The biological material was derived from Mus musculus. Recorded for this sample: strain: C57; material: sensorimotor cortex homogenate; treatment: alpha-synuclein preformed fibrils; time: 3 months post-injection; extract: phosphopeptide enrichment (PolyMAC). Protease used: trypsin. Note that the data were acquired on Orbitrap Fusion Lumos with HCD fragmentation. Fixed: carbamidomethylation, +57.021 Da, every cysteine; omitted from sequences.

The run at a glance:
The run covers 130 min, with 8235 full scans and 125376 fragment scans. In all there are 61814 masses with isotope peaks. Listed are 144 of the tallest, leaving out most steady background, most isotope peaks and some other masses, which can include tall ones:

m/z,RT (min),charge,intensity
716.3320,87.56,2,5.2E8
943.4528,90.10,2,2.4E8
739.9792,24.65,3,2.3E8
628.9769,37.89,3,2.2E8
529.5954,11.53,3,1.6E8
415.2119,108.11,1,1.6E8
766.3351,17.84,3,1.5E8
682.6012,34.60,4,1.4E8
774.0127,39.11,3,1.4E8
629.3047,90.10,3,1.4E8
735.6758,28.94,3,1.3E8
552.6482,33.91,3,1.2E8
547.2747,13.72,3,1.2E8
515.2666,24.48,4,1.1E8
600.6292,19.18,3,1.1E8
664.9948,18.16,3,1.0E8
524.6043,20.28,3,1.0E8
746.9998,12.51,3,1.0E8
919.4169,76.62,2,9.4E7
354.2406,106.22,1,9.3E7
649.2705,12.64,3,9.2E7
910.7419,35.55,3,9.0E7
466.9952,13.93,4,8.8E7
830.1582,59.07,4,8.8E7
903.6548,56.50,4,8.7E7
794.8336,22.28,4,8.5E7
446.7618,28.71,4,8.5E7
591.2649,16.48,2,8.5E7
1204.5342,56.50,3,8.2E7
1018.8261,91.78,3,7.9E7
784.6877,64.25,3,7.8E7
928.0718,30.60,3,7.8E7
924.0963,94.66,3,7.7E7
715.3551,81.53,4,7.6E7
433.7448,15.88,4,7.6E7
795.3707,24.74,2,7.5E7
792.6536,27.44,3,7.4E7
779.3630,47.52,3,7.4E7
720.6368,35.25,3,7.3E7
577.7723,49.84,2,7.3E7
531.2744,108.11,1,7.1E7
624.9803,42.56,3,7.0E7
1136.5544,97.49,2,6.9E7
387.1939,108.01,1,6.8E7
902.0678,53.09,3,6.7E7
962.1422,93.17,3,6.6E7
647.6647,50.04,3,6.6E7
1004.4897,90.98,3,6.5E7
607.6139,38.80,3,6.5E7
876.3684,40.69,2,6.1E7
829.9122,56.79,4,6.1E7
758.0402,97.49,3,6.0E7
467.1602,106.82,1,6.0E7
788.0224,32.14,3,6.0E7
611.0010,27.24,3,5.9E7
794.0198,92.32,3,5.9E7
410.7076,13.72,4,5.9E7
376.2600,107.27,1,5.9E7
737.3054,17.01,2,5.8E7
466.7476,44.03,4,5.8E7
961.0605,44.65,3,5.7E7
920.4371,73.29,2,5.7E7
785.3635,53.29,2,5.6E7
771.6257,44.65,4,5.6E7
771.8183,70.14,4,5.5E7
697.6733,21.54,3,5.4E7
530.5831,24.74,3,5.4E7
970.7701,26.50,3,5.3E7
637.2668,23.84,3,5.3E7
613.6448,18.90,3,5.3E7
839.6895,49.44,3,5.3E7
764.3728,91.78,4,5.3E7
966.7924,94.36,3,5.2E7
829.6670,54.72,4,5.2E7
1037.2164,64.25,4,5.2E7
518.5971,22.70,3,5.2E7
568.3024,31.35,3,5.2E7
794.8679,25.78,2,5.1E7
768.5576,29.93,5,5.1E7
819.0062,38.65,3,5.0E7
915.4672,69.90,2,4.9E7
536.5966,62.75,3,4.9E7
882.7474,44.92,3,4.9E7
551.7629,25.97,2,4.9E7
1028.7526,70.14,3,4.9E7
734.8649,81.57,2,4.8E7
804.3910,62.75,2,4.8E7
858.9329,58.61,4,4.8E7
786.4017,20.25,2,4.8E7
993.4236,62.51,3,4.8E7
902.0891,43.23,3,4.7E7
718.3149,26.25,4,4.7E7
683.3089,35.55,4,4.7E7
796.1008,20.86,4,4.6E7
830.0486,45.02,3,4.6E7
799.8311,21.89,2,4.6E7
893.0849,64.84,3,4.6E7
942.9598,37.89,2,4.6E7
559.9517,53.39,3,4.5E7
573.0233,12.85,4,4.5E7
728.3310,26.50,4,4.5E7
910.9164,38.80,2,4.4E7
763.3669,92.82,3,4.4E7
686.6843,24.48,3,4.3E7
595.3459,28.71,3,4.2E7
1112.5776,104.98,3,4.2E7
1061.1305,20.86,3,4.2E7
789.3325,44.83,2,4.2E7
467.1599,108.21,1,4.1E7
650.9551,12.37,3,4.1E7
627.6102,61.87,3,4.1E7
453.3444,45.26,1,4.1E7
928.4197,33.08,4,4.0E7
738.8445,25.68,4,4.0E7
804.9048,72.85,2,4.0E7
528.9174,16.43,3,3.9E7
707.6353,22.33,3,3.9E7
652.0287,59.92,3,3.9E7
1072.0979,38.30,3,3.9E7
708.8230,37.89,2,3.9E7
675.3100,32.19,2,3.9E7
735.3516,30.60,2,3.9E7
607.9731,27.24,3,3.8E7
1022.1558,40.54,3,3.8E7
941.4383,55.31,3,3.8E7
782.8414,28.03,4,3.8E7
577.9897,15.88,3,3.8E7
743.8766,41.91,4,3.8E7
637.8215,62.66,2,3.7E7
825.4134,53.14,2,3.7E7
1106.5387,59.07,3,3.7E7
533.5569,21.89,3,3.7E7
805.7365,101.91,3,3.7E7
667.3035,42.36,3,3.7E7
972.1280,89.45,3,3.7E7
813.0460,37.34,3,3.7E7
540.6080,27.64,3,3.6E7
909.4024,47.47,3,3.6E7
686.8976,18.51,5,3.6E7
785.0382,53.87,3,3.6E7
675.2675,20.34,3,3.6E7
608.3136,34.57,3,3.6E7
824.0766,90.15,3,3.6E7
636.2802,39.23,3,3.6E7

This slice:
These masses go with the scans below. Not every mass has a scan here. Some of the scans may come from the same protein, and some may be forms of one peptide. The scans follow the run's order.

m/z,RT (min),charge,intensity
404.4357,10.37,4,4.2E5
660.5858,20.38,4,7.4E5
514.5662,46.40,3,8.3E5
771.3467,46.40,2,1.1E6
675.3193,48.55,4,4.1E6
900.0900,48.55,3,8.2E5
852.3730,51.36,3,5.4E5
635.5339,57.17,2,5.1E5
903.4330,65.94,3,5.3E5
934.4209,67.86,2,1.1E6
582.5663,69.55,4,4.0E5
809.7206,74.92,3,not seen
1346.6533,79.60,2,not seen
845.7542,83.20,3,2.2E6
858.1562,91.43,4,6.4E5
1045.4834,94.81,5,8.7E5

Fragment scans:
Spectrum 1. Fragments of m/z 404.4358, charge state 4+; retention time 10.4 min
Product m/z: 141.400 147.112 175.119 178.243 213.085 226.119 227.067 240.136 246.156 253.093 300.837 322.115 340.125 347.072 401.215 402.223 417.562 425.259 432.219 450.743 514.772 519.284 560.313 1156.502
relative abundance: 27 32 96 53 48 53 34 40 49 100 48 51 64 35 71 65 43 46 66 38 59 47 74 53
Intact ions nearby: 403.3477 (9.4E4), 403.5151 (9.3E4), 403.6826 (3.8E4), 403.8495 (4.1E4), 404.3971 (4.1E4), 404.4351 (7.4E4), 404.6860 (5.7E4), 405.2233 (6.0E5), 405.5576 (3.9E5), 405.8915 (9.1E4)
Match: DHSMEDPDKKGEAR [99%]
Assignments: [(175.12, "y1+"), (213.09, "DP internal"), (246.16, "y2+"), (253.09, "b2+"), (300.84, "y8+++"), (322.12, "b3-H2O+"), (340.13, "b3+"), (402.22, "y7++"), (432.22, "y4+"), (450.74, "y8++"), (560.31, "y5+")]

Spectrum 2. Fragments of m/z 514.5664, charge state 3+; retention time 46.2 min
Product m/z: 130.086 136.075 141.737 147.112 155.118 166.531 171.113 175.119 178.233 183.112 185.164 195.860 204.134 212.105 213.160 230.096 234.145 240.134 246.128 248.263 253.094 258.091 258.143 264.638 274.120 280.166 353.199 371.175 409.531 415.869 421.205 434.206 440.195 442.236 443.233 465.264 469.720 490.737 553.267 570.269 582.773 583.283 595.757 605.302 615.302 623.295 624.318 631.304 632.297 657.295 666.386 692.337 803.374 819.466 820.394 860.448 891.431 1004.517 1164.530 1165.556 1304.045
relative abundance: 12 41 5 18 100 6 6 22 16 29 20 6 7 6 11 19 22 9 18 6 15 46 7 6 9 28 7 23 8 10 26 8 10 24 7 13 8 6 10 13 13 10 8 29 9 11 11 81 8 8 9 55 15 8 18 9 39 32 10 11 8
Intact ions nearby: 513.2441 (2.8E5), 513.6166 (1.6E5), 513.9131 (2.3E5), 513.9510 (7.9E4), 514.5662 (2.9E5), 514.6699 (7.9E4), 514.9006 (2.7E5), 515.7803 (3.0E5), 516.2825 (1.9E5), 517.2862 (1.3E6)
Match: S(+79.97)LPCLAQSYAHSK [99%]
Assignments: [(130.09, "y1-NH3+"), (136.08, "imm(Y)"), (147.11, "y1+"), (183.11, "b2-H3PO4+"), (230.10, "PC-CO internal"), (234.15, "y2+"), (246.13, "CL-CO internal"), (253.09, "a2+"), (258.09, "PC internal"), (274.12, "CL internal"), (280.17, "b3-H3PO4+"), (353.20, "y3-H2O+"), (371.18, "LPC internal"), (421.21, "y11+++"), (440.20, "b4-H3PO4+"), (442.24, "y4+"), (570.27, "PCLAQ internal"), (582.77, "y10++"), (605.30, "y5+"), (624.32, "b6-H3PO4+"), (631.30, "y11++"), (692.34, "y6+"), (803.37, "y7-NH3+"), (820.39, "y7+"), (891.43, "y8+"), (1004.52, "y9+"), (1164.53, "y10+")]

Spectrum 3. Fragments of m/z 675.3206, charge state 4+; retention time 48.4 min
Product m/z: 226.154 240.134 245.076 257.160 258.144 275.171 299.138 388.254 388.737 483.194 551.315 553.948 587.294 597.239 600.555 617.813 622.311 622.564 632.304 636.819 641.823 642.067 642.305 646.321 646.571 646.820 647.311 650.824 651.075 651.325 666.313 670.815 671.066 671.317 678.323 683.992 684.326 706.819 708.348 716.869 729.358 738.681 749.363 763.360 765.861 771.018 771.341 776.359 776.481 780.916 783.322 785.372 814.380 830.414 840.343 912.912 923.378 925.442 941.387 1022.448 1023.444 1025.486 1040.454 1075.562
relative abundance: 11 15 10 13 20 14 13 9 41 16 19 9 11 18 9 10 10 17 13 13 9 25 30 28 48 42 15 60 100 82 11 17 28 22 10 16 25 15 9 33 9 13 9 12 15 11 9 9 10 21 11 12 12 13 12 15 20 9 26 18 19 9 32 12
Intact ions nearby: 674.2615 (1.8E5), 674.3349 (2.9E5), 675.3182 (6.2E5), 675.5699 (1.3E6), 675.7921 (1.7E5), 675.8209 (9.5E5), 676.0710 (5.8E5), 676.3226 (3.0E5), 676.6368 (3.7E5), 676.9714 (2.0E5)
Match: GGSGSHNWGTVKDELTES(+79.97)PKYIQK [90%]; else GGSGSHNWGTVKDELT(+79.97)ESPKYIQK [5%]
Same sequence; the site is what is uncertain.
Assignments for the first candidate: [(226.15, "PK internal"), (245.08, "DE internal"), (257.16, "y2-H2O+"), (258.14, "y2-NH3+"), (275.17, "y2+"), (388.25, "y3+"), (388.74, "y6++"), (483.19, "b6+"), (551.32, "y4+"), (597.24, "b7+"), (650.82, "prec-H3PO4++++"), (651.08, "prec-H3PO4++++ 13C"), (651.33, "prec-H3PO4++++ 13C2"), (670.82, "prec-H2O++++"), (671.07, "prec-NH3++++"), (671.32, "prec-NH3++++ 13C"), (706.82, "b14++"), (708.35, "y11++"), (716.87, "y12-H3PO4++"), (763.36, "b15++"), (765.86, "y12++"), (771.02, "b21+++"), (776.48, "y6+"), (780.92, "y13-H3PO4++"), (783.32, "b8+"), (840.34, "b9+"), (912.91, "b18-H3PO4++"), (923.38, "b10-H2O+"), (925.44, "y7-H2O+"), (941.39, "b10+"), (1022.45, "b11-H2O+"), (1023.44, "b11-NH3+"), (1025.49, "b20-H3PO4++"), (1040.45, "b11+"), (1075.56, "y9-H3PO4+")]

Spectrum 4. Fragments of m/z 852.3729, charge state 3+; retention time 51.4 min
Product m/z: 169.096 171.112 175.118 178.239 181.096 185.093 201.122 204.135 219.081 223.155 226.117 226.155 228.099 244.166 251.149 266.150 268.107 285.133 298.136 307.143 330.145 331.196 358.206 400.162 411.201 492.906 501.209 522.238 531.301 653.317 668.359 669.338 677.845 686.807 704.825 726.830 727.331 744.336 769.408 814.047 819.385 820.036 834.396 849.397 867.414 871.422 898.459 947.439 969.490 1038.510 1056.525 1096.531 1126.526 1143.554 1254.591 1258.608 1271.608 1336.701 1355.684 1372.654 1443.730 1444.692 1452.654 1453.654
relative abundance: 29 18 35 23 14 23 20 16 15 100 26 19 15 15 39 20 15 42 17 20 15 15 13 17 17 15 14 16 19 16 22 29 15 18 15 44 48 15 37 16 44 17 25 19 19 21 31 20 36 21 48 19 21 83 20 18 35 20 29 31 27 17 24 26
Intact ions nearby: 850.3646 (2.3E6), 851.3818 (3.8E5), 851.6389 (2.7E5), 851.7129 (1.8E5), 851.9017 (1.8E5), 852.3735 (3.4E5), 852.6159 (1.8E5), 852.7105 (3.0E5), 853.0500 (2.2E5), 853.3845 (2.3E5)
Match: FHDTSS(+79.97)PLM(+15.99)ATQSSAETHWAVR [65%]; else FHDTS(+79.97)SPLM(+15.99)ATQSSAETHWAVR [30%]
Same sequence; the site is what is uncertain.
Assignments for the first candidate: [(175.12, "y1+"), (285.13, "b2+"), (400.16, "b3+"), (501.21, "b4+"), (531.30, "y4+"), (668.36, "y5+"), (769.41, "y6+"), (898.46, "y7+"), (969.49, "y8+"), (1038.51, "y9-H2O+"), (1056.53, "y9+"), (1126.53, "y10-NH3+"), (1143.55, "y10+"), (1254.59, "y11-NH3+"), (1271.61, "y11+"), (1372.65, "y12+")]

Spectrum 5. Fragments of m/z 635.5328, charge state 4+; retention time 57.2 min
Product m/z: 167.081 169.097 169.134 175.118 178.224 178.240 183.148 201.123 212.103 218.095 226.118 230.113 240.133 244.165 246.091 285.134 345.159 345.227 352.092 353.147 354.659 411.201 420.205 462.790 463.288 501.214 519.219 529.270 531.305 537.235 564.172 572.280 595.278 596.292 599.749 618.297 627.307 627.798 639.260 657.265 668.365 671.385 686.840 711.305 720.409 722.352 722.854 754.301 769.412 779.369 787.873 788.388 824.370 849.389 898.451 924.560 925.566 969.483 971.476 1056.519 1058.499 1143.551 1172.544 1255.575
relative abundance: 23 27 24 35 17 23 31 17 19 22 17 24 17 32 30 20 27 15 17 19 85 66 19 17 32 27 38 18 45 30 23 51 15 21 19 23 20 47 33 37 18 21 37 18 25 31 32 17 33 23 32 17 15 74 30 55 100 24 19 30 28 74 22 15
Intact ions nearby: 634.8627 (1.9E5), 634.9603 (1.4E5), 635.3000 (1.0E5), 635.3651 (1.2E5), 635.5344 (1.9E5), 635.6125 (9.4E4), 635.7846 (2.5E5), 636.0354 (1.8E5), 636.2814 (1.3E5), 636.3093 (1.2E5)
Match: FHDTSS(+79.97)PLMATQSSAETHWAVR [75%]; else FHDTS(+79.97)SPLMATQSSAETHWAVR [20%]
Same sequence; the site is what is uncertain.
Assignments for the first candidate: [(175.12, "y1+"), (285.13, "b2+"), (345.23, "y3+"), (352.09, "SS(+79.97)P internal"), (501.21, "b4+"), (531.31, "y4+"), (572.28, "y10++"), (627.31, "y11-H2O++"), (627.80, "y11-NH3++"), (657.27, "b6-H3PO4+"), (668.37, "y5+"), (686.84, "y12++"), (722.35, "y13++"), (722.85, "y13++ 13C"), (769.41, "y6+"), (779.37, "y14-NH3++"), (787.87, "y14++"), (898.45, "y7+"), (969.48, "y8+"), (1056.52, "y9+"), (1143.55, "y10+")]

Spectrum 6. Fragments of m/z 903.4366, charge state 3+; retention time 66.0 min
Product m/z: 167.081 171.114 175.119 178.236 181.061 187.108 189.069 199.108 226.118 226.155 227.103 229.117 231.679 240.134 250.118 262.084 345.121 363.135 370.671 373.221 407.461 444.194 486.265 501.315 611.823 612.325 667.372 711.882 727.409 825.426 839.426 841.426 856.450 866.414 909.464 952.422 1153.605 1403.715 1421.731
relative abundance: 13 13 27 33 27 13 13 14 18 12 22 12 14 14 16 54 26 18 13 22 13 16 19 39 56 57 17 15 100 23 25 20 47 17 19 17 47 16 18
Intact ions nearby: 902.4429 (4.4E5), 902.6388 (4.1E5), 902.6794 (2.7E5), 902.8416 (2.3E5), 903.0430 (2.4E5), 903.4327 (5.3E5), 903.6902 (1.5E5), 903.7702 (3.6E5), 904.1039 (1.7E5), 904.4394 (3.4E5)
Match: NM(+15.99)TVEQLLTGSPTS(+79.97)PTVEPEKPTR [70%]; else NM(+15.99)TVEQLLTGS(+79.97)PTSPTVEPEKPTR [15%]; else something unlisted [15%]
Same sequence; the site is what is uncertain.
Assignments for the first candidate: [(171.11, "PT-CO internal"), (175.12, "y1+"), (199.11, "PT internal"), (226.16, "KP internal"), (227.10, "EP internal"), (229.12, "VE internal"), (262.08, "b2+"), (345.12, "b3-H2O+"), (363.14, "b3+"), (373.22, "y3+"), (444.19, "b4-H2O+"), (501.32, "y4+"), (611.82, "y11-H3PO4++"), (612.33, "y11-H3PO4++ 13C"), (727.41, "y6+"), (839.43, "y7-NH3+"), (856.45, "y7+"), (1153.61, "y10+")]

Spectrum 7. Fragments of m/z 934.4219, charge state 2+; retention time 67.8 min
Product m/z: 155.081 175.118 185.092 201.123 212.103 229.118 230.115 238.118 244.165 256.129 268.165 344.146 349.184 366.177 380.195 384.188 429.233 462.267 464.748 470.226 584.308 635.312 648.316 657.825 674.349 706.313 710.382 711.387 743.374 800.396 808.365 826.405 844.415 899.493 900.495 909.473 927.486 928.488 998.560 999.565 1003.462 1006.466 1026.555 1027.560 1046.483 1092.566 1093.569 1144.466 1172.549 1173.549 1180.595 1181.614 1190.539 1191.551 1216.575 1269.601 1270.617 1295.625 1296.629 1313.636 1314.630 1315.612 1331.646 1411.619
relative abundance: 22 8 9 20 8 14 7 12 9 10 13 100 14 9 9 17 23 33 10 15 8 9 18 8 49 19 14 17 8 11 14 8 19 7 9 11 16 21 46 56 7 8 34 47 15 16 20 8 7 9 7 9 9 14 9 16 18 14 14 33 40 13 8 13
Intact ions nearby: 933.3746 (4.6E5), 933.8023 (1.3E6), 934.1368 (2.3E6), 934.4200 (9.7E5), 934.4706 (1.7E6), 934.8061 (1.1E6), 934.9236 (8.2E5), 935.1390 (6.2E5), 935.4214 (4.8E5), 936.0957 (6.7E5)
Match: IDDIPGLSDTS(+79.97)PDLSSR [95%]
Assignments: [(175.12, "y1+"), (201.12, "a2+"), (229.12, "b2+"), (268.17, "IPG internal"), (344.15, "b3+"), (349.18, "y3+"), (462.27, "y4+"), (470.23, "PGLSD internal"), (674.35, "y6+"), (706.31, "y13++"), (743.37, "y7-H3PO4+"), (844.42, "y8-H3PO4+"), (1046.48, "y10-H3PO4+"), (1144.47, "y10+"), (1216.58, "y12-H3PO4+"), (1313.64, "y13-H3PO4+"), (1314.63, "y13-H3PO4+ 13C"), (1411.62, "y13+")]

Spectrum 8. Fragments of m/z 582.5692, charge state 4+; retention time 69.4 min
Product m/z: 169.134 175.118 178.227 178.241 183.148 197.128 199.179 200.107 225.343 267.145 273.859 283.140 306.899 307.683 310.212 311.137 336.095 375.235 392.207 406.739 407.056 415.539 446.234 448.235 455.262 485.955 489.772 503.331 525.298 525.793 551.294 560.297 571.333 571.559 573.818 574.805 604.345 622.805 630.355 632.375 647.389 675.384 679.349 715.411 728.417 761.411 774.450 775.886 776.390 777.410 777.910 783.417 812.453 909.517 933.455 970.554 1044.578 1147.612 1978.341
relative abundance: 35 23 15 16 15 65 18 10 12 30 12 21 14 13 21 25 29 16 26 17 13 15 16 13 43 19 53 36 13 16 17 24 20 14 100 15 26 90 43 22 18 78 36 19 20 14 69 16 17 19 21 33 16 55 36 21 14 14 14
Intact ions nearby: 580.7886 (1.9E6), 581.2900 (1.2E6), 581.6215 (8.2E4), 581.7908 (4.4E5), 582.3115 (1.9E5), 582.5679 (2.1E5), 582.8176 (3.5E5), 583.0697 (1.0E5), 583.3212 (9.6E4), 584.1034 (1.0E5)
Match: KTVFAGAVPVLPAS(+79.97)PPPKDSLR [98%]
Assignments: [(169.13, "VP-CO internal"), (175.12, "y1+"), (197.13, "VP internal"), (310.21, "PVL internal"), (336.10, "PAS(+79.97) internal"), (375.24, "y3+"), (406.74, "y7++"), (415.54, "y11+++"), (455.26, "y8++"), (489.77, "y9-H3PO4++"), (573.82, "y11-H3PO4++"), (604.35, "b6+"), (622.81, "y11++"), (630.36, "y12-H3PO4++"), (647.39, "a7+"), (675.38, "b7+"), (679.35, "y12++"), (715.41, "y6+"), (728.42, "y14-H3PO4++"), (774.45, "b8+"), (777.41, "y14++"), (777.91, "y14++ 13C"), (812.45, "y7+"), (909.52, "y8+")]

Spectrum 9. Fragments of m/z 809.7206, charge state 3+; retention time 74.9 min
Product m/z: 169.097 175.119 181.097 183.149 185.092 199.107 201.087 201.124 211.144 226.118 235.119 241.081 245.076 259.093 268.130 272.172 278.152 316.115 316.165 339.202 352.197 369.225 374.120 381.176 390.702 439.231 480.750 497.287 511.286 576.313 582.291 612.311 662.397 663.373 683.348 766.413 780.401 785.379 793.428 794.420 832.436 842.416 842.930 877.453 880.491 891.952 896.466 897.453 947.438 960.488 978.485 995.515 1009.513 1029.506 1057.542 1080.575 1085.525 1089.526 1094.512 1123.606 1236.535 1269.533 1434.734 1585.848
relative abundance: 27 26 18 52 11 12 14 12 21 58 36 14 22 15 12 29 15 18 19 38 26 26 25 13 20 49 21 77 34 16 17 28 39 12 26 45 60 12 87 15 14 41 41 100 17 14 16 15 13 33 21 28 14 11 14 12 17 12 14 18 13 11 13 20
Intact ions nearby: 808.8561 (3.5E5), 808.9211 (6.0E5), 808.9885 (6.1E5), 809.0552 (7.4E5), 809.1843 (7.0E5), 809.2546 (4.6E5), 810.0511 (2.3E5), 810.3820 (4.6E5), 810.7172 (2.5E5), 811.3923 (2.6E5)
Match: IQPQDTPPEAEEEVIRT(+79.97)APAR [80%]; else IQPQDT(+79.97)PPEAEEEVIRTAPAR [5%]
Same sequence; the site is what is uncertain.
Assignments for the first candidate: [(175.12, "y1+"), (339.20, "b3+"), (497.29, "y5-H3PO4+"), (582.29, "b5+"), (683.35, "b6+"), (780.40, "b7+"), (877.45, "b8+"), (1123.61, "y10-H3PO4+")]

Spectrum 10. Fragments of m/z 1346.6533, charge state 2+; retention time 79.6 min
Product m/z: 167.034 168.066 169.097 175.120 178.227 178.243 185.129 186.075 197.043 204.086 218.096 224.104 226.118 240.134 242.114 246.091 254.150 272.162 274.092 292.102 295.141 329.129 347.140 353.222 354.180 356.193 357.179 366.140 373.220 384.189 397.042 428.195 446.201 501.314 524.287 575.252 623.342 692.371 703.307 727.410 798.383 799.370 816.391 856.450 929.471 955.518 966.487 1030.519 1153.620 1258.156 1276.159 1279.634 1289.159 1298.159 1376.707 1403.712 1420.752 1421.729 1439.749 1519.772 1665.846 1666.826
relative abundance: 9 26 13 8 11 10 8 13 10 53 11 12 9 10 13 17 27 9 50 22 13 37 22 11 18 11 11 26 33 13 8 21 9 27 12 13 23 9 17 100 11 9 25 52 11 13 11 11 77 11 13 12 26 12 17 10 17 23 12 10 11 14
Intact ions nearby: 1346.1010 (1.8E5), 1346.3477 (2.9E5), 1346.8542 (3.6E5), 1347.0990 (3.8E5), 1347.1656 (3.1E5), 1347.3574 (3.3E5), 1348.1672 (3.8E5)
Match: NMTVEQLLTGSPTS(+79.97)PTVEPEKPTR [85%]; else NMTVEQLLTGS(+79.97)PTSPTVEPEKPTR [10%]
Same sequence; the site is what is uncertain.
Assignments for the first candidate: [(175.12, "y1+"), (218.10, "a2+"), (224.10, "GSP-H2O internal"), (242.11, "GSP internal"), (246.09, "b2+"), (254.15, "LTG-H2O internal"), (272.16, "LTG internal"), (329.13, "b3-H2O+"), (347.14, "b3+"), (356.19, "y3-NH3+"), (357.18, "VEQ internal"), (373.22, "y3+"), (428.20, "b4-H2O+"), (446.20, "b4+"), (501.31, "y4+"), (575.25, "b5+"), (703.31, "b6+"), (727.41, "y6+"), (798.38, "b7-H2O+"), (799.37, "b7-NH3+"), (816.39, "b7+"), (856.45, "y7+"), (929.47, "b8+"), (955.52, "y8+"), (1030.52, "b9+"), (1153.62, "y10+"), (1420.75, "y13-H3PO4+"), (1665.85, "y16-H3PO4+")]

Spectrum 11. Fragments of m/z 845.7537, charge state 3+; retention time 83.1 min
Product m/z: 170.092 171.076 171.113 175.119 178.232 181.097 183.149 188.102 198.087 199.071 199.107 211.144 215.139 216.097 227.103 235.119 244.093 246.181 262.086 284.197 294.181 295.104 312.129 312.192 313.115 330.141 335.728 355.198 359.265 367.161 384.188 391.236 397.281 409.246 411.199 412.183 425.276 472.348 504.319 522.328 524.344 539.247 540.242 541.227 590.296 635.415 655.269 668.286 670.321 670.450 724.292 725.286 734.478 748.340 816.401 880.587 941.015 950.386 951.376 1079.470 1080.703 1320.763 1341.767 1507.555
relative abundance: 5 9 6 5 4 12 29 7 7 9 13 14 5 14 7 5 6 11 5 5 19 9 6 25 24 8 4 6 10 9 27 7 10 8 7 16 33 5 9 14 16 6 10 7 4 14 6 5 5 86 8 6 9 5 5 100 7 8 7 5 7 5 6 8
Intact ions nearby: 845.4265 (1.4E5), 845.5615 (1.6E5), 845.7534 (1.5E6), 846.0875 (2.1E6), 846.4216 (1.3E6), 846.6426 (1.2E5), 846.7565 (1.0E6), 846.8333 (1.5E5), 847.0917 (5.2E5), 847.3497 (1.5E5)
Match: QSNVEDS(+79.97)PEKTCSIPIPTIIVK [85%]; else something unlisted [15%]
Assignments: [(171.11, "PT-CO internal"), (181.10, "PT-H2O internal"), (183.15, "IP-CO internal"), (188.10, "a2+"), (198.09, "b2-H2O+"), (199.07, "b2-NH3+"), (199.11, "PT internal"), (211.14, "IP internal"), (215.14, "TI internal"), (216.10, "b2+"), (227.10, "PE internal"), (246.18, "y2+"), (262.09, "TC internal"), (294.18, "IPT-H2O internal"), (312.13, "b3-H2O+"), (312.19, "IPT internal"), (313.12, "b3-NH3+"), (330.14, "b3+"), (335.73, "y6++"), (355.20, "PEK internal"), (359.27, "y3+"), (409.25, "PIPT internal"), (411.20, "b4-H2O+"), (412.18, "b4-NH3+"), (425.28, "IPTI internal"), (472.35, "y4+"), (522.33, "PIPTI internal"), (524.34, "PTIIV internal"), (540.24, "b5-H2O+"), (541.23, "b5-NH3+"), (635.42, "PIPTII internal"), (655.27, "b6-H2O+"), (670.45, "y6+"), (880.59, "y8+"), (1080.70, "y10+"), (1341.77, "y12+")]

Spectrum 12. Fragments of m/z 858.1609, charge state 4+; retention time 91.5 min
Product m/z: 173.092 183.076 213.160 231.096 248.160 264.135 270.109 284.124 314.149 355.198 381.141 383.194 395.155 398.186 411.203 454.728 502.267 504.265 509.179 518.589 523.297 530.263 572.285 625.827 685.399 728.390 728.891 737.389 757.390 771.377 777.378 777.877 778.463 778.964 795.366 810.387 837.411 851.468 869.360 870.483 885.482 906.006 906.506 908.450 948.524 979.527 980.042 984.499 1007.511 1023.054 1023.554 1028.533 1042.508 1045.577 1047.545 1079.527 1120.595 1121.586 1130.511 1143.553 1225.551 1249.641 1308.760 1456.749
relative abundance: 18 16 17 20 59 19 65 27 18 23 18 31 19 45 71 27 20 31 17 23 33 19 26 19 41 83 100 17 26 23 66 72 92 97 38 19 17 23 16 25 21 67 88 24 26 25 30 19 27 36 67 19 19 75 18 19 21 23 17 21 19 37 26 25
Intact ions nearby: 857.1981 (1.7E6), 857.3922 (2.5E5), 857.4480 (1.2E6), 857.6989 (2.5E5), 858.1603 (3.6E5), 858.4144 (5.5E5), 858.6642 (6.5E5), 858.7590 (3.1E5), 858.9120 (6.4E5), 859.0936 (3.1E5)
Match: GIKDDEHIVLEPGDLFPPFS(+79.97)PPPS(+79.97)PRGEVK [90%]
Assignments: [(270.11, "PGD internal"), (284.12, "EPG internal"), (383.19, "PGDL internal"), (398.19, "b7++"), (454.73, "b8++"), (504.27, "b9++"), (509.18, "PPFS(+79.97) internal"), (523.30, "y10-H3PO4++"), (530.26, "PGDLF internal"), (572.29, "y10++"), (685.40, "y6+"), (777.38, "y14-H3PO4++"), (777.88, "y14-H3PO4++ 13C"), (795.37, "b7+"), (851.47, "y8-H3PO4+"), (908.45, "b8+"), (948.52, "y9-H3PO4+"), (979.53, "a9+"), (1007.51, "b9+"), (1045.58, "y10-H3PO4+"), (1120.60, "b10+"), (1143.55, "y10+"), (1249.64, "b11+")]

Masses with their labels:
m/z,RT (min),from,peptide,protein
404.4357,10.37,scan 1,DHSMEDPDKKGEAR,Ube2o
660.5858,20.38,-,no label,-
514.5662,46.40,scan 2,S(+79.97)LPCLAQSYAHSK,Ano3
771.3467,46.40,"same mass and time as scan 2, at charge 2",S(+79.97)LPCLAQSYAHSK,Ano3
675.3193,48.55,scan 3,GGSGSHNWGTVKDELTES(+79.97)PKYIQK (site uncertain),Serbp1
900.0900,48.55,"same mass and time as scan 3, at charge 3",GGSGSHNWGTVKDELTES(+79.97)PKYIQK (site uncertain),Serbp1
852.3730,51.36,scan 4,FHDTSS(+79.97)PLM(+15.99)ATQSSAETHWAVR (site uncertain),Eps15l1
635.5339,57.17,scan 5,FHDTSS(+79.97)PLMATQSSAETHWAVR (site uncertain),Eps15l1
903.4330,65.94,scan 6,NM(+15.99)TVEQLLTGSPTS(+79.97)PTVEPEKPTR (site uncertain),Ube2o
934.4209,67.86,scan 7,IDDIPGLSDTS(+79.97)PDLSSR,Slc12a6
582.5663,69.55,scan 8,KTVFAGAVPVLPAS(+79.97)PPPKDSLR,Eps15l1
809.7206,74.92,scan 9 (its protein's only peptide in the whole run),IQPQDTPPEAEEEVIRT(+79.97)APAR (site uncertain),Rnf26 (rests on one peptide)
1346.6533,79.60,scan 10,NMTVEQLLTGSPTS(+79.97)PTVEPEKPTR (site uncertain),Ube2o
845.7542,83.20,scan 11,QSNVEDS(+79.97)PEKTCSIPIPTIIVK,Shank2
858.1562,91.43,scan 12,GIKDDEHIVLEPGDLFPPFS(+79.97)PPPS(+79.97)PRGEVK,Tmem94
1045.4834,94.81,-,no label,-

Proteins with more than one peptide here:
- Scans 1, 6 and 10: 2 peptides of (E3-independent) E2 ubiquitin-conjugating enzyme UBE2O (Ube2o, Q6ZPJ3). These scans cover residues 404-417 and 823-846 of its 1288 residues.
- Scans 4, 5 and 8: 2 peptides of Epidermal growth factor receptor substrate 15-like 1 (Eps15l1, Q60902). These scans cover residues 103-124 and 216-237 of its 907 residues.